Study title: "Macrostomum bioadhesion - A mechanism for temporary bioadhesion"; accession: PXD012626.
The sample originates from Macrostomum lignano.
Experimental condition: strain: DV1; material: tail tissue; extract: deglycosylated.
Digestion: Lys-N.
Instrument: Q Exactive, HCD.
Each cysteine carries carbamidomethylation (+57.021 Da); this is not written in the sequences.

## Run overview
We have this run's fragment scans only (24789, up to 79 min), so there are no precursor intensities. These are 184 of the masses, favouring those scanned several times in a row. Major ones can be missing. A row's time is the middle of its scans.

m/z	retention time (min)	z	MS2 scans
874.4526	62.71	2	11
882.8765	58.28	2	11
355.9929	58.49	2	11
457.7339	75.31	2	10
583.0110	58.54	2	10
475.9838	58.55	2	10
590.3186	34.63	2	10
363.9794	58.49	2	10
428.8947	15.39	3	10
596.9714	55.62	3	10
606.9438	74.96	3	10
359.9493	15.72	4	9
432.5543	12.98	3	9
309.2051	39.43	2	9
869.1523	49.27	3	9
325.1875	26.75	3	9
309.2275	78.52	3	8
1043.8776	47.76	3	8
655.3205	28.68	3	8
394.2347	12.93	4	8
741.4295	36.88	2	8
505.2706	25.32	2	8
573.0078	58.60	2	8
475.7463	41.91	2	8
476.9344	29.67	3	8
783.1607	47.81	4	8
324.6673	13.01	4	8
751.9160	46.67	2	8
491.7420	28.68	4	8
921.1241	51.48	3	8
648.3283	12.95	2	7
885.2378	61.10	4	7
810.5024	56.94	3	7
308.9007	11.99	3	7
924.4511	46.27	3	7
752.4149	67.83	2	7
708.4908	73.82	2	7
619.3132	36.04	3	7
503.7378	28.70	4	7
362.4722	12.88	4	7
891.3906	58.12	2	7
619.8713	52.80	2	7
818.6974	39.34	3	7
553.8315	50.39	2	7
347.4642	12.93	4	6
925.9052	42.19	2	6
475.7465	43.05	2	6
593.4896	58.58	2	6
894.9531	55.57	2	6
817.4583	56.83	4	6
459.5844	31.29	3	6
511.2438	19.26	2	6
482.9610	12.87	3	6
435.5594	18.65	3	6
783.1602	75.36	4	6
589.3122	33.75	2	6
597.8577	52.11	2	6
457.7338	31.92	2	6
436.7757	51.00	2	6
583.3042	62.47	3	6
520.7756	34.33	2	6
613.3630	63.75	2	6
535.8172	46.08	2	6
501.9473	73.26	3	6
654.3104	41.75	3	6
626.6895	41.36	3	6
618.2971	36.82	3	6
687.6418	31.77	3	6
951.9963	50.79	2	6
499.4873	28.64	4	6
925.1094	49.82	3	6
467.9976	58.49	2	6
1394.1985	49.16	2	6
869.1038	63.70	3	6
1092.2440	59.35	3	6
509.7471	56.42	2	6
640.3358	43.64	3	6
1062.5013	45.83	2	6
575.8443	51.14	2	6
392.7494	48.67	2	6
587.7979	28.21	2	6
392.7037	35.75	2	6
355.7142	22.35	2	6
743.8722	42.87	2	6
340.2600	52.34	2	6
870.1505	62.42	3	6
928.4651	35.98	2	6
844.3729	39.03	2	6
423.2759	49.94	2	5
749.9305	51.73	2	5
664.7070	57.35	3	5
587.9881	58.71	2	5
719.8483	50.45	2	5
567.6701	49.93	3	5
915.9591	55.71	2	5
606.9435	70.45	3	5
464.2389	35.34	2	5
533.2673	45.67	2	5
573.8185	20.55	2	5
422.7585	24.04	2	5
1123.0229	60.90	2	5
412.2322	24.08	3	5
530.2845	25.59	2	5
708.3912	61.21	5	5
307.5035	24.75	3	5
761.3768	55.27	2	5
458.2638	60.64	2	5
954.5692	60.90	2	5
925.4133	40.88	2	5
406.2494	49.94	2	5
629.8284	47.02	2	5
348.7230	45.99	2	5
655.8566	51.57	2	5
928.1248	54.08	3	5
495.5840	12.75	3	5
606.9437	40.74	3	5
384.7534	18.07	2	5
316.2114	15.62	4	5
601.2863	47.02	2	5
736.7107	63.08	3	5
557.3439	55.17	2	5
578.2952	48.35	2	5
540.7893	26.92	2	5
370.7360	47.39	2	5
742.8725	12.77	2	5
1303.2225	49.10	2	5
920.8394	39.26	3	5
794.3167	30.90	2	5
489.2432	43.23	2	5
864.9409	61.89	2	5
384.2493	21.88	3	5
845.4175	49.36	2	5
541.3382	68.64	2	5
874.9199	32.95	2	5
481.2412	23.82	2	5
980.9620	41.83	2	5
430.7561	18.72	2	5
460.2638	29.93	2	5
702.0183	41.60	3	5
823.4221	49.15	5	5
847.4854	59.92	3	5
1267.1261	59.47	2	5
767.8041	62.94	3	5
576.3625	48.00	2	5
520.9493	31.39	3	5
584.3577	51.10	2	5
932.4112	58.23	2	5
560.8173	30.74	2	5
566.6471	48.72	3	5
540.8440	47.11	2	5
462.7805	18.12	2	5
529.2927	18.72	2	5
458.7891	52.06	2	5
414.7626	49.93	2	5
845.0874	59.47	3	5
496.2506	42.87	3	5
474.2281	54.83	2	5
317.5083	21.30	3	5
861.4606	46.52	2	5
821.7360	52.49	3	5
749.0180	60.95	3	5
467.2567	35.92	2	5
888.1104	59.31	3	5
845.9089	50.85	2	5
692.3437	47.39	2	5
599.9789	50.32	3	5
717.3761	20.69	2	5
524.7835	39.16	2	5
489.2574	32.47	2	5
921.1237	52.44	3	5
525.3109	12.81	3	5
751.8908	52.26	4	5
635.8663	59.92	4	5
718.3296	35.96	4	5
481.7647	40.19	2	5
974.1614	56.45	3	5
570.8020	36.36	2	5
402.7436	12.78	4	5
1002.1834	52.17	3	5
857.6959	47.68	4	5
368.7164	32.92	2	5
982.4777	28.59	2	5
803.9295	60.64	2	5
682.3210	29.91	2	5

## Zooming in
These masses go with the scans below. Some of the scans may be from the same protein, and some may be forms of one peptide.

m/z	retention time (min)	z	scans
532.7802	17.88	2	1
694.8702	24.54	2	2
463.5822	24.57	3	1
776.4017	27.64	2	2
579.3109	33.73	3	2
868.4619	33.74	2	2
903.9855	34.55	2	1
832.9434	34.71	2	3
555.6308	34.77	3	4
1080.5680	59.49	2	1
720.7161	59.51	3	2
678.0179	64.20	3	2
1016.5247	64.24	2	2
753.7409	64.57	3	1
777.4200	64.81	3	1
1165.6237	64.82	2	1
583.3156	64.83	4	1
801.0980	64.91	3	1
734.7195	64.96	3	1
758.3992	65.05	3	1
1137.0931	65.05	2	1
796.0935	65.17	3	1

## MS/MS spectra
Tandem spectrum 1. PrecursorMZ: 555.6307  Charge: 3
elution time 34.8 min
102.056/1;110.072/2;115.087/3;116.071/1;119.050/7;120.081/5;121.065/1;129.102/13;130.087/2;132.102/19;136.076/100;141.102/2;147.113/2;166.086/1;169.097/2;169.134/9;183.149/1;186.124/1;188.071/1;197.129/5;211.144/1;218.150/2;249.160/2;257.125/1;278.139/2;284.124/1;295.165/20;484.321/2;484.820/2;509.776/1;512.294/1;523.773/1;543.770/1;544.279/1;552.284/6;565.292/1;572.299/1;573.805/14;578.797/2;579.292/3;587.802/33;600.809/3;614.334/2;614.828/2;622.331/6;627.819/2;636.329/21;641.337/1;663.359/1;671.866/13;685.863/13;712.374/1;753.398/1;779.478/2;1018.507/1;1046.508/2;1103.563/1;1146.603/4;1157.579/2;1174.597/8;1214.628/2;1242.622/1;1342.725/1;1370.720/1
Peptide: KGNYAERVGAGAPVYL (prob. 90%)
Interpreted peaks: 102.056 Imm-E, 132.102 y_1, 136.076 Imm-Y, 169.097 b_2-NH3, 169.134 PV-CO internal, 186.124 b_2, 197.129 PV internal, 257.125 GAGA internal, 295.165 y_2, 523.773 b_10^2, 543.770 b_11-NH3^2, 552.284 b_11^2, 578.797 b_12-H2O^2, 579.292 b_12-NH3^2, 587.802 b_12^2, 627.819 b_13-NH3^2, 636.329 b_13^2, 685.863 b_14^2, 1103.563 b_11, 1146.603 a_12, 1157.579 b_12-NH3, 1174.597 b_12, 1342.725 a_14, 1370.720 b_14

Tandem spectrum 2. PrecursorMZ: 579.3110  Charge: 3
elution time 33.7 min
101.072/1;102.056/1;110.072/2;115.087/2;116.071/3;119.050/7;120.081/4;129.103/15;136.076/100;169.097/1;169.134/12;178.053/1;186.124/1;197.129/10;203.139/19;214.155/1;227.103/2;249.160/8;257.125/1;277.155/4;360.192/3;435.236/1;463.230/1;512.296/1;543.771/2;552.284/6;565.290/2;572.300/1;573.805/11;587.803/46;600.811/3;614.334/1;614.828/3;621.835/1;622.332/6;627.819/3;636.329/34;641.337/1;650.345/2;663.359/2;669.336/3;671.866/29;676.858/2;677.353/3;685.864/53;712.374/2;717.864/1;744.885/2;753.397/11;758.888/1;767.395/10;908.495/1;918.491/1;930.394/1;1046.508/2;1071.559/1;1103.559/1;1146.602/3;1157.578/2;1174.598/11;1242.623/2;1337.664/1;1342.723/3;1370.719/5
Relative to scan 1, the neutral mass is about 71.04 Da heavier. Shared peaks include scan 1's b_2, b_11, b_11^2, b_12, b_12^2, b_13^2, b_14 and b_14^2. Moved by the same mass: that scan's y_1 to 203.139 (y_2 here).
Peptide: KGNYAERVGAGAPVYLA (prob. 99%)
Interpreted peaks: 102.056 Imm-E, 136.076 Imm-Y, 169.097 b_2-NH3, 169.134 PV-CO internal, 186.124 b_2, 197.129 PV internal, 203.139 y_2, 249.160 YL-CO internal, 257.125 GAGA internal, 277.155 YL internal, 360.192 PVY internal, 435.236 a_4, 463.230 b_4, 543.771 b_11-NH3^2, 552.284 b_11^2, 587.803 b_12^2, 627.819 b_13-NH3^2, 636.329 b_13^2, 676.858 b_14-H2O^2, 677.353 b_14-NH3^2, 685.864 b_14^2, 758.888 b_15-NH3^2, 767.395 b_15^2, 1103.559 b_11, 1146.602 a_12, 1157.578 b_12-NH3, 1174.598 b_12, 1342.723 a_14, 1370.719 b_14

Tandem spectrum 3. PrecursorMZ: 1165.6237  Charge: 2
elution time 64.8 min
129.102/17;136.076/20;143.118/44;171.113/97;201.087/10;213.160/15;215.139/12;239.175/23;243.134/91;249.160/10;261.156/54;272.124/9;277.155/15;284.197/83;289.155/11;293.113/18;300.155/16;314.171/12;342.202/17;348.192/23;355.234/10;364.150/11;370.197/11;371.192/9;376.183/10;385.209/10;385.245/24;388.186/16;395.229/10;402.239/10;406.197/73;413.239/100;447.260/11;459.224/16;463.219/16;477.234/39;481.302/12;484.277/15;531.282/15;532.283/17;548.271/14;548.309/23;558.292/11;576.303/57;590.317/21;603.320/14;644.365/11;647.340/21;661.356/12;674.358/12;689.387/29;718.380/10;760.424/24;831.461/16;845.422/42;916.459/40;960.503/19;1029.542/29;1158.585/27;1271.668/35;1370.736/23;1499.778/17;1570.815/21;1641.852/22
Peptide: AVLEYLAAEVLELAGNAARDNK (prob. 99%)
Interpreted peaks: 129.102 y_1-H2O, 136.076 Imm-Y, 143.118 a_2, 171.113 b_2, 201.087 AE internal, 213.160 VL internal, 215.139 LE-CO internal, 243.134 LE internal, 249.160 YL-CO internal, 261.156 y_2, 272.124 AAE internal, 277.155 YL internal, 284.197 b_3, 293.113 EY internal, 300.155 AEV internal, 314.171 ELA internal, 342.202 VLE internal, 348.192 YLA internal, 371.192 AAEV internal, 376.183 y_3, 385.209 LAAE internal, 385.245 a_4, 388.186 LEY-H2O internal, 395.229 b_4-H2O, 406.197 LEY internal, 413.239 b_4, 477.234 EYLA internal, 532.283 y_4, 548.309 a_5, 558.292 b_5-H2O, 576.303 b_5, 603.320 y_5, 674.358 y_6, 689.387 b_6, 760.424 b_7, 831.461 b_8, 845.422 y_8, 916.459 y_9, 960.503 b_9, 1029.542 y_10, 1158.585 y_11, 1271.668 y_12, 1370.736 y_13, 1499.778 y_14, 1570.815 y_15, 1641.852 y_16

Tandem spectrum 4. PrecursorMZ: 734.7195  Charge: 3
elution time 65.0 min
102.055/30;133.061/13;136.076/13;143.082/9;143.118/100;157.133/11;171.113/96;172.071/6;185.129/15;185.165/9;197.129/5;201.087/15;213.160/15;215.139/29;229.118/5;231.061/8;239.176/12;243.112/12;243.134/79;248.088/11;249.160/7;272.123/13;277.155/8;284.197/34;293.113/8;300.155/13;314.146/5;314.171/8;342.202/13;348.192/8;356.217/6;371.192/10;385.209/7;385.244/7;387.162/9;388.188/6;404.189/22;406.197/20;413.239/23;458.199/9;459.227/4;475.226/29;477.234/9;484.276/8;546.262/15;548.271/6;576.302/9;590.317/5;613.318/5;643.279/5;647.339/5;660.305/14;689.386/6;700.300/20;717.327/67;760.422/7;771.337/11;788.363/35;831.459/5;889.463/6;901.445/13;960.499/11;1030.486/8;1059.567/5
Against scan 3, the neutral mass is about 128.10 Da lighter. Shared peaks include scan 3's b_2, b_3, b_4, b_5, b_6, b_7, b_8 and b_9. Shifted by that mass: that scan's y_2 to 133.061 (y_1 here), y_3 to 248.088 (y_2 here), y_4 to 404.189 (y_3 here), y_5 to 475.226 (y_4 here), y_6 to 546.262 (y_5 here).
Peptide: AVLEYLAAEVLELAGNAARDN (prob. 99%)
Interpreted peaks: 102.055 Imm-E, 133.061 y_1, 136.076 Imm-Y, 143.082 AA internal, 143.118 a_2, 157.133 LA-CO internal, 171.113 b_2, 172.071 GN internal, 185.129 LA internal, 185.165 VL-CO internal, 201.087 AE internal, 213.160 VL internal, 215.139 LE-CO internal, 229.118 EV internal, 231.061 y_2-NH3, 243.134 LE internal, 248.088 y_2, 249.160 YL-CO internal, 272.123 AAE internal, 277.155 YL internal, 284.197 b_3, 293.113 EY internal, 300.155 AEV internal, 314.146 AGNA internal, 314.171 ELA internal, 342.202 VLE internal, 348.192 YLA internal, 356.217 LEL internal, 371.192 AAEV internal, 385.209 LAAE internal, 385.244 a_4, 387.162 y_3-NH3, 388.188 LEY-H2O internal, 404.189 y_3, 406.197 LEY internal, 413.239 b_4, 458.199 y_4-NH3, 475.226 y_4, 477.234 EYLA internal, 546.262 y_5, 576.302 b_5, 643.279 y_6-NH3, 660.305 y_6, 689.386 b_6, 700.300 y_7-NH3, 717.327 y_7, 760.422 b_7, 771.337 y_8-NH3, 788.363 y_8, 831.459 b_8, 901.445 y_9, 960.499 b_9, 1030.486 y_10, 1059.567 b_10

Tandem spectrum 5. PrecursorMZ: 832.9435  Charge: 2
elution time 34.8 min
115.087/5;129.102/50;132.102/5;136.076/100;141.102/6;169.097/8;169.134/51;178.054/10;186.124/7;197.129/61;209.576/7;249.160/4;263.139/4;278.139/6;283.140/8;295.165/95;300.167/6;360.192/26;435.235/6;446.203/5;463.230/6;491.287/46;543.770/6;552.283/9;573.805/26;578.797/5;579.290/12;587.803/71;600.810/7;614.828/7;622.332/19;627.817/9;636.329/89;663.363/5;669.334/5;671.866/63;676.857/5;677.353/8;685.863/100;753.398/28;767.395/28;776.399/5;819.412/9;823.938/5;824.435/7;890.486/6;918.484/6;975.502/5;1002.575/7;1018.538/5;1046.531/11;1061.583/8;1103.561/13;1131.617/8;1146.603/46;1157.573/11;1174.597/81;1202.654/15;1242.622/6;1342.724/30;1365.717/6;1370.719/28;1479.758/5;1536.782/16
Same neutral mass as scan 1, in a different charge state and at about the same time. Shared peaks include scan 1's b_11^2, b_12, b_12^2, b_13^2, b_14, b_14^2, y_1 and y_2.
Peptide: KGNYAERVGAGAPVYL (prob. 99%)
Interpreted peaks: 132.102 y_1, 136.076 Imm-Y, 169.097 b_2-NH3, 169.134 PV-CO internal, 186.124 b_2, 197.129 PV internal, 263.139 VY internal, 283.140 b_3-NH3, 295.165 y_2, 300.167 b_3, 360.192 PVY internal, 435.235 a_4, 446.203 b_4-NH3, 463.230 b_4, 491.287 y_4, 543.770 b_11-NH3^2, 552.283 b_11^2, 578.797 b_12-H2O^2, 579.290 b_12-NH3^2, 587.803 b_12^2, 627.817 b_13-NH3^2, 636.329 b_13^2, 676.857 b_14-H2O^2, 677.353 b_14-NH3^2, 685.863 b_14^2, 767.395 b_15^2, 819.412 b_7, 823.938 prec-H2O^2, 824.435 prec-NH3^2, 890.486 a_8, 918.484 b_8, 975.502 b_9, 1002.575 y_10, 1018.538 a_10, 1046.531 b_10, 1103.561 b_11, 1131.617 y_11, 1146.603 a_12, 1157.573 b_12-NH3, 1174.597 b_12, 1202.654 y_12, 1342.724 a_14, 1365.717 y_13, 1370.719 b_14, 1479.758 y_14, 1536.782 y_15

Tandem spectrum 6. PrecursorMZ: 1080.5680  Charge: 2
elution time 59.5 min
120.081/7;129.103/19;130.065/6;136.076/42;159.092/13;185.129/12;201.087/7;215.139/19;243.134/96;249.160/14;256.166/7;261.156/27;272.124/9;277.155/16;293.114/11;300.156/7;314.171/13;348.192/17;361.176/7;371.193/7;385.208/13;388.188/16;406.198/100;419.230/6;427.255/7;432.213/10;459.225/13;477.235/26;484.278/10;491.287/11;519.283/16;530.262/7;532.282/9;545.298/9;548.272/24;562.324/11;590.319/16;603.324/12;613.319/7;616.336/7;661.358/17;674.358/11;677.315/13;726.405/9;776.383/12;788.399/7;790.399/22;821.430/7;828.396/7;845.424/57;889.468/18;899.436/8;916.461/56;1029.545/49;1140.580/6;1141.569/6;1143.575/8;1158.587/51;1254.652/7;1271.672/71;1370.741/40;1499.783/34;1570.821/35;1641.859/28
Against scan 3, this peptide measures about 170.11 Da lighter. The peaks in common include that scan's y_9, y_10, y_11, y_12, y_13, y_14, y_15 and y_16. Shifted by that mass: that scan's b_4 to 243.134 (b_2 here), b_5 to 406.198 (b_3 here), b_6 to 519.283 (b_4 here), b_7 to 590.319 (b_5 here), b_8 to 661.358 (b_6 here).
Peptide: LEYLAAEVLELAGNAARDNK (prob. 99%)
Interpreted peaks: 129.103 y_1-H2O, 136.076 Imm-Y, 185.129 LA internal, 201.087 AE internal, 215.139 a_2, 243.134 b_2, 249.160 YL-CO internal, 256.166 LAA internal, 261.156 y_2, 272.124 AAE internal, 277.155 YL internal, 293.114 EY internal, 300.156 AEV internal, 314.171 ELA internal, 348.192 YLA internal, 371.193 AAEV internal, 385.208 LAAE internal, 388.188 b_3-H2O, 406.198 b_3, 419.230 YLAA internal, 427.255 LELA internal, 477.235 EYLA internal, 491.287 a_4, 519.283 b_4, 532.282 y_4, 562.324 a_5, 590.319 b_5, 603.324 y_5, 661.358 b_6, 674.358 y_6, 788.399 y_7, 790.399 b_7, 821.430 y_16^2, 828.396 y_8-NH3, 845.424 y_8, 889.468 b_8, 899.436 y_9-NH3, 916.461 y_9, 1029.545 y_10, 1140.580 y_11-H2O, 1141.569 y_11-NH3, 1158.587 y_11, 1254.652 y_12-NH3, 1271.672 y_12, 1370.741 y_13, 1499.783 y_14, 1570.821 y_15, 1641.859 y_16

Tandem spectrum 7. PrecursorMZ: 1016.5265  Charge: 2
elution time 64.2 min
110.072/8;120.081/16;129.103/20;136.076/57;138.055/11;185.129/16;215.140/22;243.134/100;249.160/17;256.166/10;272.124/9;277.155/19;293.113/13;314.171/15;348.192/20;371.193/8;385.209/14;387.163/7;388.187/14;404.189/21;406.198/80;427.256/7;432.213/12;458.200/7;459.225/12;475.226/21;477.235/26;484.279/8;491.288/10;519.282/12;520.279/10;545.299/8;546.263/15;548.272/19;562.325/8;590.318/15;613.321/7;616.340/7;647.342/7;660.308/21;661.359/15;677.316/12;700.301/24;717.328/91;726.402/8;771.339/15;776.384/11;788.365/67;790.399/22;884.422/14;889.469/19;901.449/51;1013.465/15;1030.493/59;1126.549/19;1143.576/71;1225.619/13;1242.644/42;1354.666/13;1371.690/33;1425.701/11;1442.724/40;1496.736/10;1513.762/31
Compared with scan 6, the neutral mass is about 128.08 Da lighter. Recurring here: that scan's b_2, b_3, b_4, b_5, b_6, b_7 and b_8. Moved by the same mass: that scan's y_4 to 404.189 (y_3 here), y_6 to 546.263 (y_5 here), y_7 to 660.308 (y_6 here), y_8 to 717.328 (y_7 here), y_9 to 788.365 (y_8 here).
Peptide: LEYLAAEVLELAGNAARDN (prob. 99%)
Interpreted peaks: 136.076 Imm-Y, 185.129 LA internal, 215.140 a_2, 243.134 b_2, 249.160 YL-CO internal, 256.166 LAA internal, 272.124 AAE internal, 277.155 YL internal, 293.113 EY internal, 314.171 ELA internal, 348.192 YLA internal, 371.193 AAEV internal, 385.209 LAAE internal, 387.163 y_3-NH3, 388.187 b_3-H2O, 404.189 y_3, 406.198 b_3, 427.256 LELA internal, 458.200 y_4-NH3, 475.226 y_4, 477.235 EYLA internal, 491.288 a_4, 519.282 b_4, 546.263 y_5, 562.325 a_5, 590.318 b_5, 660.308 y_6, 661.359 b_6, 700.301 y_7-NH3, 717.328 y_7, 771.339 y_8-NH3, 788.365 y_8, 790.399 b_7, 884.422 y_9-NH3, 889.469 b_8, 901.449 y_9, 1013.465 y_10-NH3, 1030.493 y_10, 1126.549 y_11-NH3, 1143.576 y_11, 1225.619 y_12-NH3, 1242.644 y_12, 1354.666 y_13-NH3, 1371.690 y_13, 1425.701 y_14-NH3, 1442.724 y_14, 1496.736 y_15-NH3, 1513.762 y_15

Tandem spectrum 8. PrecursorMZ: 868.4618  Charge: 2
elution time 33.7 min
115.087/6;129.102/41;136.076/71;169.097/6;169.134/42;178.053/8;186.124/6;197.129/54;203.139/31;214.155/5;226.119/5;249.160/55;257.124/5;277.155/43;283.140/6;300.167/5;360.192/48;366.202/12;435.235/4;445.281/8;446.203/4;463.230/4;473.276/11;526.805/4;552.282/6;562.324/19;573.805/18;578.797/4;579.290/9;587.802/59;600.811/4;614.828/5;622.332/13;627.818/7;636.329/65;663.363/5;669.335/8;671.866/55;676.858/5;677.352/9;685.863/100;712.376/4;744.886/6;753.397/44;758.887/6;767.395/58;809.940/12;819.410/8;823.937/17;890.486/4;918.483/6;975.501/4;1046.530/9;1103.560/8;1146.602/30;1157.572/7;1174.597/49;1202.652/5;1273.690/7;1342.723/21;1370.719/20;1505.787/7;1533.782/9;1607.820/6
The same neutral mass as scan 2, in a different charge state and at about the same time. Shared peaks include scan 2's b_11^2, b_12, b_12^2, b_13^2, b_14, b_14^2, b_15^2 and y_2.
Peptide: KGNYAERVGAGAPVYLA (prob. 99%)
Interpreted peaks: 136.076 Imm-Y, 169.097 b_2-NH3, 169.134 PV-CO internal, 186.124 b_2, 197.129 PV internal, 203.139 y_2, 226.119 GAP internal, 249.160 YL-CO internal, 257.124 GAGA internal, 277.155 YL internal, 283.140 b_3-NH3, 300.167 b_3, 360.192 PVY internal, 366.202 y_3, 435.235 a_4, 446.203 b_4-NH3, 463.230 b_4, 473.276 PVYL internal, 552.282 b_11^2, 562.324 y_5, 578.797 b_12-H2O^2, 579.290 b_12-NH3^2, 587.802 b_12^2, 627.818 b_13-NH3^2, 636.329 b_13^2, 676.858 b_14-H2O^2, 677.352 b_14-NH3^2, 685.863 b_14^2, 758.887 b_15-NH3^2, 767.395 b_15^2, 819.410 b_7, 823.937 b_16^2, 890.486 a_8, 918.483 b_8, 975.501 b_9, 1046.530 b_10, 1103.560 b_11, 1146.602 a_12, 1157.572 b_12-NH3, 1174.597 b_12, 1202.652 y_12, 1273.690 y_13, 1342.723 a_14, 1370.719 b_14, 1505.787 a_15, 1533.782 b_15, 1607.820 y_16

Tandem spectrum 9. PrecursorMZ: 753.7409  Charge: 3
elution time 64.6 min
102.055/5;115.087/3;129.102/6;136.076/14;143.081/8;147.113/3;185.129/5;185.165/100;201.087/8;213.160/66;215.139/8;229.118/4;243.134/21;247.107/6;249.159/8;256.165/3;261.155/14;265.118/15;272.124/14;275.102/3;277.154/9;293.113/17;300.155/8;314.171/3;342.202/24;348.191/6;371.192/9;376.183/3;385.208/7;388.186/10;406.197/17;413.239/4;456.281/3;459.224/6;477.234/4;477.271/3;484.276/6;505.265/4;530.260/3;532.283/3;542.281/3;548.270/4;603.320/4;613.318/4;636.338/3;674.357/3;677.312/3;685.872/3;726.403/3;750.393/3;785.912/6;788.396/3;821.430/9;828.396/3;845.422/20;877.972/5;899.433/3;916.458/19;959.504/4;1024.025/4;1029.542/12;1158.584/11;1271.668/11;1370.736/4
Relative to scan 3, this peptide measures about 71.03 Da lighter. Recurring here: scan 3's y_5, y_6, y_8, y_9, y_10, y_11, y_12 and y_13. Shifted by that mass: that scan's b_3 to 213.160 (b_2 here), b_4 to 342.202 (b_3 here), b_5 to 505.265 (b_4 here).
Peptide: VLEYLAAEVLELAGNAARDNK (prob. 99%)
Interpreted peaks: 102.055 Imm-E, 115.087 AA-CO internal, 129.102 y_1-H2O, 136.076 Imm-Y, 143.081 AA internal, 147.113 y_1, 185.129 LA internal, 185.165 a_2, 201.087 AE internal, 213.160 b_2, 215.139 LE-CO internal, 229.118 EV internal, 243.134 LE internal, 249.159 YL-CO internal, 256.165 LAA internal, 261.155 y_2, 265.118 EY-CO internal, 272.124 AAE internal, 275.102 EY-H2O internal, 277.154 YL internal, 293.113 EY internal, 300.155 AEV internal, 314.171 ELA internal, 342.202 b_3, 348.191 YLA internal, 371.192 AAEV internal, 376.183 y_3, 385.208 LAAE internal, 388.186 LEY-H2O internal, 406.197 LEY internal, 413.239 AEVL internal, 477.234 EYLA internal, 477.271 a_4, 505.265 b_4, 532.283 y_4, 603.320 y_5, 636.338 y_12^2, 674.357 y_6, 685.872 y_13^2, 750.393 y_14^2, 785.912 y_15^2, 788.396 y_7, 821.430 y_16^2, 828.396 y_8-NH3, 845.422 y_8, 877.972 y_17^2, 899.433 y_9-NH3, 916.458 y_9, 959.504 y_18^2, 1024.025 y_19^2, 1029.542 y_10, 1158.584 y_11, 1271.668 y_12, 1370.736 y_13

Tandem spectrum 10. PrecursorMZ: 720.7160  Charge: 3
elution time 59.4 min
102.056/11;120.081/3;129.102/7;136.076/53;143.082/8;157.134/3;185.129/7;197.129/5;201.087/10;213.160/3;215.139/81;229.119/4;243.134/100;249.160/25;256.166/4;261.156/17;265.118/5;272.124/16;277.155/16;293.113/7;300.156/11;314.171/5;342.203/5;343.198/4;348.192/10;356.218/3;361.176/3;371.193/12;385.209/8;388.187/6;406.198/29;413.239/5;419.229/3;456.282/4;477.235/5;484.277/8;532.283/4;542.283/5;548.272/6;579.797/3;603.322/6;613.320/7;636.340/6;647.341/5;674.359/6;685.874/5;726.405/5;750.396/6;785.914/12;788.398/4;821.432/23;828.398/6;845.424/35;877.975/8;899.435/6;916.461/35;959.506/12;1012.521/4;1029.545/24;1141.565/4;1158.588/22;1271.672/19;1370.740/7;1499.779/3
Same neutral mass as scan 6, at another charge and at about the same time. Recurring here: scan 6's y_8, y_9, y_10, y_11, y_12, y_13, y_14 and y_16^2.
Peptide: LEYLAAEVLELAGNAARDNK (prob. 99%)
Interpreted peaks: 102.056 Imm-E, 129.102 y_1-H2O, 136.076 Imm-Y, 143.082 AA internal, 157.134 LA-CO internal, 185.129 LA internal, 201.087 AE internal, 213.160 VL internal, 215.139 a_2, 229.119 EV internal, 243.134 b_2, 249.160 YL-CO internal, 256.166 LAA internal, 261.156 y_2, 265.118 EY-CO internal, 272.124 AAE internal, 277.155 YL internal, 293.113 EY internal, 300.156 AEV internal, 314.171 ELA internal, 342.203 EVL internal, 348.192 YLA internal, 356.218 LEL internal, 371.193 AAEV internal, 385.209 LAAE internal, 388.187 b_3-H2O, 406.198 b_3, 413.239 AEVL internal, 419.229 YLAA internal, 477.235 EYLA internal, 532.283 y_4, 579.797 y_11^2, 603.322 y_5, 636.340 y_12^2, 674.359 y_6, 685.874 y_13^2, 750.396 y_14^2, 785.914 y_15^2, 788.398 y_7, 821.432 y_16^2, 828.398 y_8-NH3, 845.424 y_8, 877.975 y_17^2, 899.435 y_9-NH3, 916.461 y_9, 959.506 y_18^2, 1012.521 y_10-NH3, 1029.545 y_10, 1141.565 y_11-NH3, 1158.588 y_11, 1271.672 y_12, 1370.740 y_13, 1499.779 y_14

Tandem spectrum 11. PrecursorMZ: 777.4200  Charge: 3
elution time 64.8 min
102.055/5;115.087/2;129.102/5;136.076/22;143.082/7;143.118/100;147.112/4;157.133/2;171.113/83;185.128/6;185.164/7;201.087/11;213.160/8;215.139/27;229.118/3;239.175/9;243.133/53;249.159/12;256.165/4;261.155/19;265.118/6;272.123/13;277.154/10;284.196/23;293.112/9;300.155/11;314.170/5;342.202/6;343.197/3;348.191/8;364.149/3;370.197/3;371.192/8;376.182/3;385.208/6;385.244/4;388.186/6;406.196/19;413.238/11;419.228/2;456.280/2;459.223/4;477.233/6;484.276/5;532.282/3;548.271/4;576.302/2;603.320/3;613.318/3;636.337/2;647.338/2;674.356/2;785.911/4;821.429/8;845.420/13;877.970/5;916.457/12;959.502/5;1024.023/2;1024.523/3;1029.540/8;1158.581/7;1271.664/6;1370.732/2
Same neutral mass as scan 3, at another charge and at about the same time. Recurring here: scan 3's y_5, y_6, y_8, y_9, y_10, y_11, y_12 and y_13.
Peptide: AVLEYLAAEVLELAGNAARDNK (prob. 99%)
Interpreted peaks: 102.055 Imm-E, 115.087 AA-CO internal, 129.102 y_1-H2O, 136.076 Imm-Y, 143.082 AA internal, 143.118 a_2, 147.112 y_1, 157.133 LA-CO internal, 171.113 b_2, 185.128 LA internal, 185.164 VL-CO internal, 201.087 AE internal, 213.160 VL internal, 215.139 LE-CO internal, 229.118 EV internal, 243.133 LE internal, 249.159 YL-CO internal, 256.165 LAA internal, 261.155 y_2, 265.118 EY-CO internal, 272.123 AAE internal, 277.154 YL internal, 284.196 b_3, 293.112 EY internal, 300.155 AEV internal, 314.170 ELA internal, 342.202 VLE internal, 348.191 YLA internal, 371.192 AAEV internal, 376.182 y_3, 385.208 LAAE internal, 385.244 a_4, 388.186 LEY-H2O internal, 406.196 LEY internal, 413.238 b_4, 419.228 YLAA internal, 477.233 EYLA internal, 532.282 y_4, 576.302 b_5, 603.320 y_5, 636.337 y_12^2, 674.356 y_6, 785.911 y_15^2, 821.429 y_16^2, 845.420 y_8, 877.970 y_17^2, 916.457 y_9, 959.502 y_18^2, 1024.023 y_19^2, 1024.523 y_19^2 isotope, 1029.540 y_10, 1158.581 y_11, 1271.664 y_12, 1370.732 y_13

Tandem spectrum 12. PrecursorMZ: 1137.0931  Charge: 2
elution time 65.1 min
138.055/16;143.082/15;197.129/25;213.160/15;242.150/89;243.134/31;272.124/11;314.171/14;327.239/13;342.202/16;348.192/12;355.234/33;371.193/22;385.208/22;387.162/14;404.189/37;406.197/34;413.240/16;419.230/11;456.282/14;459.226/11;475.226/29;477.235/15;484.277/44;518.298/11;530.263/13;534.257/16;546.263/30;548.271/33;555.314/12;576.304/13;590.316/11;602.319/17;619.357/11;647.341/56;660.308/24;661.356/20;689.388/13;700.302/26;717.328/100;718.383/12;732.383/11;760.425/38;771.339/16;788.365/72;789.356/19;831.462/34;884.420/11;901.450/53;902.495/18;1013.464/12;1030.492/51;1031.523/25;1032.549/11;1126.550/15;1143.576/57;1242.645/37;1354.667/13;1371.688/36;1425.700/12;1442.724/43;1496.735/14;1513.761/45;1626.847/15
Compared with scan 4, the neutral mass is about 71.03 Da heavier. Recurring here: scan 4's y_3, y_4, y_5, y_6, y_7, y_8, y_9 and y_10. Moved by the same mass: scan 4's b_2 to 242.150 (b_3 here), b_3 to 355.234 (b_4 here), b_4 to 484.277 (b_5 here), b_5 to 647.341 (b_6 here), b_6 to 760.425 (b_7 here).
Peptide: AAVLEYLAAEVLELAGNAARDN (prob. 99%)
Interpreted peaks: 143.082 b_2, 213.160 VL internal, 242.150 b_3, 243.134 LE internal, 272.124 AAE internal, 314.171 ELA internal, 327.239 a_4, 342.202 VLE internal, 348.192 YLA internal, 355.234 b_4, 371.193 AAEV internal, 385.208 LAAE internal, 387.162 y_3-NH3, 404.189 y_3, 406.197 LEY internal, 413.240 AVLE internal, 419.230 YLAA internal, 456.282 a_5, 475.226 y_4, 477.235 EYLA internal, 484.277 b_5, 546.263 y_5, 647.341 b_6, 660.308 y_6, 700.302 y_7-NH3, 717.328 y_7, 760.425 b_7, 771.339 y_8-NH3, 788.365 y_8, 831.462 b_8, 884.420 y_9-NH3, 901.450 y_9, 902.495 b_9, 1013.464 y_10-NH3, 1030.492 y_10, 1126.550 y_11-NH3, 1143.576 y_11, 1242.645 y_12, 1354.667 y_13-NH3, 1371.688 y_13, 1425.700 y_14-NH3, 1442.724 y_14, 1496.735 y_15-NH3, 1513.761 y_15, 1626.847 y_16

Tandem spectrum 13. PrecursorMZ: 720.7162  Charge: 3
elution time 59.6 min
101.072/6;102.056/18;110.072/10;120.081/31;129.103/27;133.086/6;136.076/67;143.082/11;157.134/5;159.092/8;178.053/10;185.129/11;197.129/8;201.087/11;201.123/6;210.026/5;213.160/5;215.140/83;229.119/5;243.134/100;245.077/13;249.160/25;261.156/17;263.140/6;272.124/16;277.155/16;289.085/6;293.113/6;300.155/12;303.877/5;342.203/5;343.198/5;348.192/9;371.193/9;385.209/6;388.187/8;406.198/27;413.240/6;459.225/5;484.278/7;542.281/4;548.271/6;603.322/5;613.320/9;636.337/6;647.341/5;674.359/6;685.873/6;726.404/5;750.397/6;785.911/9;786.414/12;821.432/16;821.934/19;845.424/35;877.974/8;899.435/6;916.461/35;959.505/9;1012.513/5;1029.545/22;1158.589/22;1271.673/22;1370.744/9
The same precursor as scan 10 and at about the same time. The peaks in common include scan 10's y_12^2, y_13, y_13^2, y_14^2, y_15^2, y_16^2, y_17^2 and y_18^2.
Peptide: LEYLAAEVLELAGNAARDNK (prob. 99%)
Interpreted peaks: 102.056 Imm-E, 129.103 y_1-H2O, 136.076 Imm-Y, 143.082 AA internal, 157.134 LA-CO internal, 185.129 LA internal, 201.087 AE internal, 201.123 EV-CO internal, 213.160 VL internal, 215.140 a_2, 229.119 EV internal, 243.134 b_2, 249.160 YL-CO internal, 261.156 y_2, 272.124 AAE internal, 277.155 YL internal, 293.113 EY internal, 300.155 AEV internal, 342.203 EVL internal, 348.192 YLA internal, 371.193 AAEV internal, 385.209 LAAE internal, 388.187 b_3-H2O, 406.198 b_3, 413.240 AEVL internal, 603.322 y_5, 636.337 y_12^2, 674.359 y_6, 685.873 y_13^2, 750.397 y_14^2, 785.911 y_15^2, 786.414 y_15^2 isotope, 821.432 y_16^2, 821.934 y_16^2 isotope, 845.424 y_8, 877.974 y_17^2, 899.435 y_9-NH3, 916.461 y_9, 959.505 y_18^2, 1012.513 y_10-NH3, 1029.545 y_10, 1158.589 y_11, 1271.673 y_12, 1370.744 y_13

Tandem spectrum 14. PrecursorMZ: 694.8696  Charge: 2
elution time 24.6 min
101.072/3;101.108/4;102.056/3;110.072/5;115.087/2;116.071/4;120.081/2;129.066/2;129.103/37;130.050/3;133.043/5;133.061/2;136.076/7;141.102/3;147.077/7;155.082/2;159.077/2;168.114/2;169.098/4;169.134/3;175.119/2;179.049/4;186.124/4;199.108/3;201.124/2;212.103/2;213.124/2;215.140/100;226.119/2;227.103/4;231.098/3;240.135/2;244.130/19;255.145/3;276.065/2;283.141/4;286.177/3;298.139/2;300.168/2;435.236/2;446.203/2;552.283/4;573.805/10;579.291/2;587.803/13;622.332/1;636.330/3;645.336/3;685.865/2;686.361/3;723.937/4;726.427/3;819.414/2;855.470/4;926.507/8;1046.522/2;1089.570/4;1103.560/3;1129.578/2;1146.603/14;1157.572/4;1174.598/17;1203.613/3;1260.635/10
Against scan 1, this peptide measures about 276.15 Da lighter. Shared peaks include scan 1's b_2, b_11, b_11^2, b_12, b_12^2 and b_13^2.
Peptide: KGNYAERVGAGAPV (prob. 99%)
Interpreted peaks: 101.072 GA-CO internal, 101.108 a_1, 102.056 Imm-E, 129.066 GA internal, 136.076 Imm-Y, 168.114 b_2-H2O, 169.098 b_2-NH3, 186.124 b_2, 215.140 y_2, 226.119 GAP internal, 283.141 b_3-NH3, 286.177 y_3, 300.168 b_3, 446.203 b_4-NH3, 552.283 b_11^2, 579.291 b_12-NH3^2, 587.803 b_12^2, 636.330 b_13^2, 685.865 prec-H2O^2, 686.361 prec-NH3^2, 726.427 y_8, 819.414 b_7, 855.470 y_9, 926.507 y_10, 1089.570 y_11, 1103.560 b_11, 1146.603 a_12, 1157.572 b_12-NH3, 1174.598 b_12, 1203.613 y_12, 1260.635 y_13

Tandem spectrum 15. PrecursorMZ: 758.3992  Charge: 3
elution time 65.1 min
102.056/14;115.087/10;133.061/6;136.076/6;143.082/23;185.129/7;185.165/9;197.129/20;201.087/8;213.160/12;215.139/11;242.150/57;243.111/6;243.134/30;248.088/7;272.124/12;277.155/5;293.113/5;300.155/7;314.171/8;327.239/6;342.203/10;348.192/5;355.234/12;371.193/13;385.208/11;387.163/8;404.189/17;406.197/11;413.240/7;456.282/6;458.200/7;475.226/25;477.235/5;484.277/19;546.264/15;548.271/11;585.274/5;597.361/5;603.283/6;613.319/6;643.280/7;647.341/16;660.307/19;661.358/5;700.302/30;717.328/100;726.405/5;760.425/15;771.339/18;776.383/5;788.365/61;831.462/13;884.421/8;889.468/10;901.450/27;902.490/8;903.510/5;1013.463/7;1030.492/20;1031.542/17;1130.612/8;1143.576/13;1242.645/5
The same neutral mass as scan 12, at another charge and at about the same time. Recurring here: scan 12's y_5, y_6, y_7, y_8, y_9, y_10, y_11 and y_12.
Peptide: AAVLEYLAAEVLELAGNAARDN (prob. 99%)
Interpreted peaks: 102.056 Imm-E, 115.087 a_2, 133.061 y_1, 136.076 Imm-Y, 143.082 b_2, 185.129 LA internal, 185.165 VL-CO internal, 201.087 AE internal, 213.160 VL internal, 215.139 LE-CO internal, 242.150 b_3, 243.111 AGN internal, 243.134 LE internal, 248.088 y_2, 272.124 AAE internal, 277.155 YL internal, 293.113 EY internal, 300.155 AEV internal, 314.171 ELA internal, 327.239 a_4, 342.203 VLE internal, 348.192 YLA internal, 355.234 b_4, 371.193 AAEV internal, 385.208 LAAE internal, 387.163 y_3-NH3, 404.189 y_3, 406.197 LEY internal, 413.240 AVLE internal, 456.282 a_5, 458.200 y_4-NH3, 475.226 y_4, 477.235 EYLA internal, 484.277 b_5, 546.264 y_5, 613.319 y_12-NH3^2, 643.280 y_6-NH3, 647.341 b_6, 660.307 y_6, 700.302 y_7-NH3, 717.328 y_7, 760.425 b_7, 771.339 y_8-NH3, 788.365 y_8, 831.462 b_8, 884.421 y_9-NH3, 901.450 y_9, 1013.463 y_10-NH3, 1030.492 y_10, 1031.542 b_10, 1130.612 b_11, 1143.576 y_11, 1242.645 y_12

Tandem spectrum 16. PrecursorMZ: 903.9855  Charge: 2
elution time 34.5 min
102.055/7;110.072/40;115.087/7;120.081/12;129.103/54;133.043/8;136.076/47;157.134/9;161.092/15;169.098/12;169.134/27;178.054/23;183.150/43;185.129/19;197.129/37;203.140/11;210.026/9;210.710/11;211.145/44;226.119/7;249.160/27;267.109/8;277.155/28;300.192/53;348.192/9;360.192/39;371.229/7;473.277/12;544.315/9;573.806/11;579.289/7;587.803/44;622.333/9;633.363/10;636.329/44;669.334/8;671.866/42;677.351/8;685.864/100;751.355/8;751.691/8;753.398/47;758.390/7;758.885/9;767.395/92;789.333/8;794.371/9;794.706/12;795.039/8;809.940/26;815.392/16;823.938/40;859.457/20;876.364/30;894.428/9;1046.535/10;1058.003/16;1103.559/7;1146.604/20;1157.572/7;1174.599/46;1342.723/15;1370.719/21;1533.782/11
Against scan 2, this peptide measures about 71.05 Da heavier. The peaks in common include scan 2's b_11, b_12, b_12^2, b_13^2, b_14, b_14^2 and b_15^2.
Peptide: KGNYAERVGAGAPVYLAA (prob. 90%)
Interpreted peaks: 102.055 Imm-E, 136.076 Imm-Y, 161.092 y_2, 169.098 b_2-NH3, 226.119 GAP internal, 348.192 YLA internal, 360.192 PVY internal, 473.277 PVYL internal, 544.315 PVYLA internal, 579.289 b_12-NH3^2, 587.803 b_12^2, 633.363 y_6, 636.329 b_13^2, 677.351 b_14-NH3^2, 685.864 b_14^2, 758.390 b_15-H2O^2, 758.885 b_15-NH3^2, 767.395 b_15^2, 823.938 b_16^2, 859.457 b_17^2, 1046.535 b_10, 1103.559 b_11, 1146.604 a_12, 1157.572 b_12-NH3, 1174.599 b_12, 1342.723 a_14, 1370.719 b_14, 1533.782 b_15

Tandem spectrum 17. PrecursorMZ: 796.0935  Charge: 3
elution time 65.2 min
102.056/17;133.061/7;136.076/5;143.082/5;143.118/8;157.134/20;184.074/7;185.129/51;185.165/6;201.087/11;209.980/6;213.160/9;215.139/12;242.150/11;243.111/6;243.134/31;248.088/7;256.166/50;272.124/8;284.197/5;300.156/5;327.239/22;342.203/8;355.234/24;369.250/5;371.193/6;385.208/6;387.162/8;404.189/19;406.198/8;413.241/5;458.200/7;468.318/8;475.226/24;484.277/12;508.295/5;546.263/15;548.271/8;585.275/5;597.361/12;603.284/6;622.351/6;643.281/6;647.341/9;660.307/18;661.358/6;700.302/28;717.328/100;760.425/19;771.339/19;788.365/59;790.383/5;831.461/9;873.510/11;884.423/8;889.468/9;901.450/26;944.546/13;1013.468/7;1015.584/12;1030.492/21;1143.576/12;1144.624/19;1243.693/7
Compared with scan 15, this peptide measures about 113.08 Da heavier. Recurring here: scan 15's y_4, y_5, y_6, y_7, y_8, y_9, y_10 and y_11. Shifted by that mass: scan 15's b_2 to 256.166 (b_3 here), b_3 to 355.234 (b_4 here), b_4 to 468.318 (b_5 here), b_5 to 597.361 (b_6 here), b_6 to 760.425 (b_7 here).
Peptide: LAAVLEYLAAEVLELAGNAARDN (prob. 99%)
Interpreted peaks: 102.056 Imm-E, 133.061 y_1, 136.076 Imm-Y, 143.082 AA internal, 157.134 a_2, 185.129 b_2, 185.165 VL-CO internal, 201.087 AE internal, 213.160 VL internal, 215.139 LE-CO internal, 242.150 AAV internal, 243.111 AGN internal, 243.134 LE internal, 248.088 y_2, 256.166 b_3, 272.124 AAE internal, 284.197 AVL internal, 300.156 AEV internal, 327.239 a_4, 342.203 VLE internal, 355.234 b_4, 371.193 AAEV internal, 385.208 LAAE internal, 387.162 y_3-NH3, 404.189 y_3, 406.198 LEY internal, 413.241 AVLE internal, 458.200 y_4-NH3, 468.318 b_5, 475.226 y_4, 546.263 y_5, 597.361 b_6, 643.281 y_6-NH3, 660.307 y_6, 700.302 y_7-NH3, 717.328 y_7, 760.425 b_7, 771.339 y_8-NH3, 788.365 y_8, 873.510 b_8, 884.423 y_9-NH3, 901.450 y_9, 944.546 b_9, 1013.468 y_10-NH3, 1015.584 b_10, 1030.492 y_10, 1143.576 y_11, 1144.624 b_11, 1243.693 b_12

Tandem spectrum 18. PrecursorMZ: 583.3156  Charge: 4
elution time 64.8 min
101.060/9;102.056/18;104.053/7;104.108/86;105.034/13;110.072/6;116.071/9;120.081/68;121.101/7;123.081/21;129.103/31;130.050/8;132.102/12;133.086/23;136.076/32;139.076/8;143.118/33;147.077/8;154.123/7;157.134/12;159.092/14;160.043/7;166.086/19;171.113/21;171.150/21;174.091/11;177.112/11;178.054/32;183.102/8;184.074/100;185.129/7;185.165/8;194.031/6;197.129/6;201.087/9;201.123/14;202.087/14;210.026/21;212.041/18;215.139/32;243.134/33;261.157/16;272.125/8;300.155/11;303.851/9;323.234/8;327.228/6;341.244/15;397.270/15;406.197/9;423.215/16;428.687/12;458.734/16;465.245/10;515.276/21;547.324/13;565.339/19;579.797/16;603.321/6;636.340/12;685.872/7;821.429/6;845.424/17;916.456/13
The same neutral mass as scan 3, in a different charge state and at about the same time. Shared peaks include scan 3's b_2, y_2, y_5, y_8 and y_9.
Peptide: AVLEYLAAEVLELAGNAARDNK (prob. 90%)
Interpreted peaks: 102.056 Imm-E, 129.103 y_1-H2O, 136.076 Imm-Y, 143.118 a_2, 171.113 b_2, 261.157 y_2, 272.125 AAE internal, 300.155 AEV internal, 406.197 LEY internal, 423.215 y_8^2, 458.734 y_9^2, 515.276 y_10^2, 579.797 y_11^2, 603.321 y_5, 636.340 y_12^2, 685.872 y_13^2, 821.429 y_16^2, 845.424 y_8, 916.456 y_9

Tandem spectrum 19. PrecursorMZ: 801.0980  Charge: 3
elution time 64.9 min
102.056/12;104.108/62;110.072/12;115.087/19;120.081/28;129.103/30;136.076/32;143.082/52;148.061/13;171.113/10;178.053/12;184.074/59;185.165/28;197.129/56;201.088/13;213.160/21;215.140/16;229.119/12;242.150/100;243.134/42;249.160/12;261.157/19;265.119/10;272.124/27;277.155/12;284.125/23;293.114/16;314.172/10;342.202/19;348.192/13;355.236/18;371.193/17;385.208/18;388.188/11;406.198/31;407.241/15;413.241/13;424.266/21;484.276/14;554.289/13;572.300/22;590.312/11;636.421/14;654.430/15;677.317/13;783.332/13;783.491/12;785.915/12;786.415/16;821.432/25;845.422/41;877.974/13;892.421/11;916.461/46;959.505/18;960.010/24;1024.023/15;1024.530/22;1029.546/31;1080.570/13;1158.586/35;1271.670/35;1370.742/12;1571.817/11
Compared with scan 11, this peptide measures about 71.03 Da heavier. Shared peaks include scan 11's y_11, y_12, y_13, y_15^2, y_16^2, y_17^2, y_18^2 and y_19^2. Moved by the same mass: that scan's b_2 to 242.150 (b_3 here), b_3 to 355.236 (b_4 here), b_4 to 484.276 (b_5 here).
Peptide: AAVLEYLAAEVLELAGNAARDNK (prob. 99%)
Interpreted peaks: 102.056 Imm-E, 115.087 a_2, 129.103 y_1-H2O, 136.076 Imm-Y, 143.082 b_2, 242.150 b_3, 261.157 y_2, 272.124 AAE internal, 314.172 ELA internal, 342.202 VLE internal, 348.192 YLA internal, 355.236 b_4, 371.193 AAEV internal, 385.208 LAAE internal, 388.188 LEY-H2O internal, 406.198 LEY internal, 413.241 AVLE internal, 484.276 b_5, 785.915 y_15^2, 786.415 y_15^2 isotope, 821.432 y_16^2, 845.422 y_8, 877.974 y_17^2, 916.461 y_9, 959.505 y_18^2, 960.010 y_18^2 isotope, 1024.023 y_19^2, 1024.530 y_19^2 isotope, 1029.546 y_10, 1080.570 y_20^2, 1158.586 y_11, 1271.670 y_12, 1370.742 y_13

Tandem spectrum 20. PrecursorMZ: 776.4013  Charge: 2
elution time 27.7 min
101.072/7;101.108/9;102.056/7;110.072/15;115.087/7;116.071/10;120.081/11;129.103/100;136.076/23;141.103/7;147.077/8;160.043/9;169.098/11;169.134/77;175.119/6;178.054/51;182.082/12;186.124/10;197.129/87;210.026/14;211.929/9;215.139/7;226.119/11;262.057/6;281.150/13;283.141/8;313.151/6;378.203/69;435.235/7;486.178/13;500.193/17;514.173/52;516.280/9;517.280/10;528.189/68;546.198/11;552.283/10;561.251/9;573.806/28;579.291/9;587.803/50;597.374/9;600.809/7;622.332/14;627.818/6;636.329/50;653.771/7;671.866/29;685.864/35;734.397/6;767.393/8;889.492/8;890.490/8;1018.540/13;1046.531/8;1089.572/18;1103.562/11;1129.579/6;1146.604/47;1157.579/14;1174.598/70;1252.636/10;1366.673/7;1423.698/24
Against scan 1, this peptide measures about 113.08 Da lighter. The peaks in common include that scan's b_2, b_11, b_11^2, b_12, b_12^2, b_13^2 and b_14^2. Moved by the same mass: that scan's y_2 to 182.082 (y_1 here).
Peptide: KGNYAERVGAGAPVY (prob. 99%)
Interpreted peaks: 101.108 a_1, 102.056 Imm-E, 136.076 Imm-Y, 169.098 b_2-NH3, 182.082 y_1, 186.124 b_2, 226.119 GAP internal, 281.150 y_2, 283.141 b_3-NH3, 378.203 y_3, 552.283 b_11^2, 579.291 b_12-NH3^2, 587.803 b_12^2, 627.818 b_13-NH3^2, 636.329 b_13^2, 685.864 b_14^2, 767.393 prec-H2O^2, 889.492 y_9, 890.490 y_9 isotope, 1018.540 y_10, 1046.531 b_10, 1089.572 y_11, 1103.562 b_11, 1146.604 a_12, 1157.579 b_12-NH3, 1174.598 b_12, 1252.636 y_12, 1366.673 y_13, 1423.698 y_14

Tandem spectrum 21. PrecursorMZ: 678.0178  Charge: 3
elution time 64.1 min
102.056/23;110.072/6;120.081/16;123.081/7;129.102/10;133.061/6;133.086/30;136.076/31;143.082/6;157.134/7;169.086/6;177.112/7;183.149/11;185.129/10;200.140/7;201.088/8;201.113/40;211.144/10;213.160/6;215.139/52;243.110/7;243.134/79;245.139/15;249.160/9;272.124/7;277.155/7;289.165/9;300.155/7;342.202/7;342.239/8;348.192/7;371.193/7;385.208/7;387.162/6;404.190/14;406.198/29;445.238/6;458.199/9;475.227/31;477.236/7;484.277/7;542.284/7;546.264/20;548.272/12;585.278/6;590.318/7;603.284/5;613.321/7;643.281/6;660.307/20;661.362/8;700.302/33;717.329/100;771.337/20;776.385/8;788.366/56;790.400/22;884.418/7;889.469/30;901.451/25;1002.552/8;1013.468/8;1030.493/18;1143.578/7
The same neutral mass as scan 7, in a different charge state and at about the same time. Recurring here: that scan's y_4, y_5, y_6, y_7, y_8, y_9, y_10 and y_11.
Peptide: LEYLAAEVLELAGNAARDN (prob. 99%)
Interpreted peaks: 102.056 Imm-E, 133.061 y_1, 136.076 Imm-Y, 143.082 AA internal, 157.134 LA-CO internal, 185.129 LA internal, 201.088 AE internal, 213.160 VL internal, 215.139 a_2, 243.110 AGN internal, 243.134 b_2, 249.160 YL-CO internal, 272.124 AAE internal, 277.155 YL internal, 300.155 AEV internal, 342.202 EVL internal, 348.192 YLA internal, 371.193 AAEV internal, 385.208 LAAE internal, 387.162 y_3-NH3, 404.190 y_3, 406.198 b_3, 458.199 y_4-NH3, 475.227 y_4, 477.236 EYLA internal, 546.264 y_5, 590.318 b_5, 643.281 y_6-NH3, 660.307 y_6, 661.362 b_6, 700.302 y_7-NH3, 717.329 y_7, 771.337 y_8-NH3, 788.366 y_8, 790.400 b_7, 884.418 y_9-NH3, 889.469 b_8, 901.451 y_9, 1002.552 b_9, 1013.468 y_10-NH3, 1030.493 y_10, 1143.578 y_11

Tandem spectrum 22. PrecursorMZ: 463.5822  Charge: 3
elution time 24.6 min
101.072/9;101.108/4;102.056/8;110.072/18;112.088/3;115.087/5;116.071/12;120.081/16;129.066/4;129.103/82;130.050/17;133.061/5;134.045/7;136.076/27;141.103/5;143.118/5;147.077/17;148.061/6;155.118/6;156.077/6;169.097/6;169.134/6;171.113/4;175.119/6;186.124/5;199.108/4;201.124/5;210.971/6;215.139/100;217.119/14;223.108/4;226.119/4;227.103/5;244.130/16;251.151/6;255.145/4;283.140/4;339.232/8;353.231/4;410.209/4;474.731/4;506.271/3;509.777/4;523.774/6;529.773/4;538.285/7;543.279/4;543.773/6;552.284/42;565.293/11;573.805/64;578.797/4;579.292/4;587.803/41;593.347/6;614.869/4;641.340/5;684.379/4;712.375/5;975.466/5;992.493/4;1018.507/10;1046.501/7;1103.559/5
Same neutral mass as scan 14, in a different charge state and at about the same time. Recurring here: scan 14's b_2, b_11, b_11^2, b_12^2 and y_2.
Peptide: KGNYAERVGAGAPV (prob. 90%)
Interpreted peaks: 101.108 a_1, 102.056 Imm-E, 112.088 Imm-R-NH3, 136.076 Imm-Y, 169.097 b_2-NH3, 186.124 b_2, 215.139 y_2, 226.119 GAP internal, 283.140 b_3-NH3, 410.209 b_7^2, 523.774 b_10^2, 543.279 b_11-H2O^2, 543.773 b_11-NH3^2, 552.284 b_11^2, 578.797 b_12-H2O^2, 579.292 b_12-NH3^2, 587.803 b_12^2, 1103.559 b_11

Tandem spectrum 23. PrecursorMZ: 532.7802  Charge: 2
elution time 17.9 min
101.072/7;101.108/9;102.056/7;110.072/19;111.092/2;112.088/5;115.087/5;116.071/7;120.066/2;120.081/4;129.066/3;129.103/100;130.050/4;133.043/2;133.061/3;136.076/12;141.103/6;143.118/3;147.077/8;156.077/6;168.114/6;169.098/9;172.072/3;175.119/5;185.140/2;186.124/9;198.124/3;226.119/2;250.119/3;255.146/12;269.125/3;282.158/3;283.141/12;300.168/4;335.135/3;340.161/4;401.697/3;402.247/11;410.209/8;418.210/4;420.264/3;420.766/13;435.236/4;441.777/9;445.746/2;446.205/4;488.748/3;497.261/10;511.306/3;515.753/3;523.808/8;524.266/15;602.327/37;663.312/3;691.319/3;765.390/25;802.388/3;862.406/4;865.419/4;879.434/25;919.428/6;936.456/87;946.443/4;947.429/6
Relative to scan 14, this peptide measures about 324.18 Da lighter. The peaks in common include that scan's b_2 and b_3. Moved by the same mass: that scan's y_8 to 402.247 (y_4 here), y_10 to 602.327 (y_6 here), y_11 to 765.390 (y_7 here), y_12 to 879.434 (y_8 here), y_13 to 936.456 (y_9 here).
Peptide: KGNYAERVGA (prob. 99%)
Interpreted peaks: 101.108 a_1, 102.056 Imm-E, 112.088 Imm-R-NH3, 129.066 y_2-H2O, 136.076 Imm-Y, 147.077 y_2, 168.114 b_2-H2O, 169.098 b_2-NH3, 172.072 GN internal, 186.124 b_2, 282.158 b_3-H2O, 283.141 b_3-NH3, 300.168 b_3, 335.135 GNY internal, 401.697 b_7-NH3^2, 402.247 y_4, 410.209 b_7^2, 446.205 b_4-NH3, 524.266 prec-NH3^2, 602.327 y_6, 663.312 b_6, 765.390 y_7, 802.388 b_7-NH3, 862.406 y_8-NH3, 879.434 y_8, 919.428 y_9-NH3, 936.456 y_9

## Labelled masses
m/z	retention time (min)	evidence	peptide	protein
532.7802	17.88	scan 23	KGNYAERVGA	Histone H2A (A0A267EPL1)
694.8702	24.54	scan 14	KGNYAERVGAGAPV	Histone H2A (A0A267EPL1)
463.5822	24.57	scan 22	KGNYAERVGAGAPV	Histone H2A (A0A267EPL1)
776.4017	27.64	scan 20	KGNYAERVGAGAPVY	Histone H2A (A0A267EPL1)
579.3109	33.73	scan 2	KGNYAERVGAGAPVYLA	Histone H2A (A0A267EPL1)
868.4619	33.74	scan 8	KGNYAERVGAGAPVYLA	Histone H2A (A0A267EPL1)
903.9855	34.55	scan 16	KGNYAERVGAGAPVYLAA	Histone H2A (A0A267EPL1)
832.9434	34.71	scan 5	KGNYAERVGAGAPVYL	Histone H2A (A0A267EPL1)
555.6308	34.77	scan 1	KGNYAERVGAGAPVYL	Histone H2A (A0A267EPL1)
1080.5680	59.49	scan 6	LEYLAAEVLELAGNAARDNK	Histone H2A (A0A267EPL1)
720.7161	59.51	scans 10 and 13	LEYLAAEVLELAGNAARDNK	Histone H2A (A0A267EPL1)
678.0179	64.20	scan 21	LEYLAAEVLELAGNAARDN	Histone H2A (A0A267EPL1)
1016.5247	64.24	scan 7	LEYLAAEVLELAGNAARDN	Histone H2A (A0A267EPL1)
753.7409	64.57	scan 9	VLEYLAAEVLELAGNAARDNK	Histone H2A (A0A267EPL1)
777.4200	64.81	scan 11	AVLEYLAAEVLELAGNAARDNK	Histone H2A (A0A267EPL1)
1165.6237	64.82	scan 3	AVLEYLAAEVLELAGNAARDNK	Histone H2A (A0A267EPL1)
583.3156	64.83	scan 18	AVLEYLAAEVLELAGNAARDNK	Histone H2A (A0A267EPL1)
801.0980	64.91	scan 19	AAVLEYLAAEVLELAGNAARDNK	Histone H2A (A0A267EPL1)
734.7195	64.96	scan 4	AVLEYLAAEVLELAGNAARDN	Histone H2A (A0A267EPL1)
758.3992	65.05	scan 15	AAVLEYLAAEVLELAGNAARDN	Histone H2A (A0A267EPL1)
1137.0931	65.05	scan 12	AAVLEYLAAEVLELAGNAARDN	Histone H2A (A0A267EPL1)
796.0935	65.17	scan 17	LAAVLEYLAAEVLELAGNAARDN	Histone H2A (A0A267EPL1)

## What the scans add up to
- Scans 1, 2, 3, 4, 5, 6, 7, 8, 9, 10, 11, 12, 13, 14, 15, 16, 17, 18, 19, 20, 21, 22 and 23: 14 peptides of Histone H2A (BOX15_Mlig006486g1, A0A267EPL1). These scans cover residues 54-92 of its 144 residues.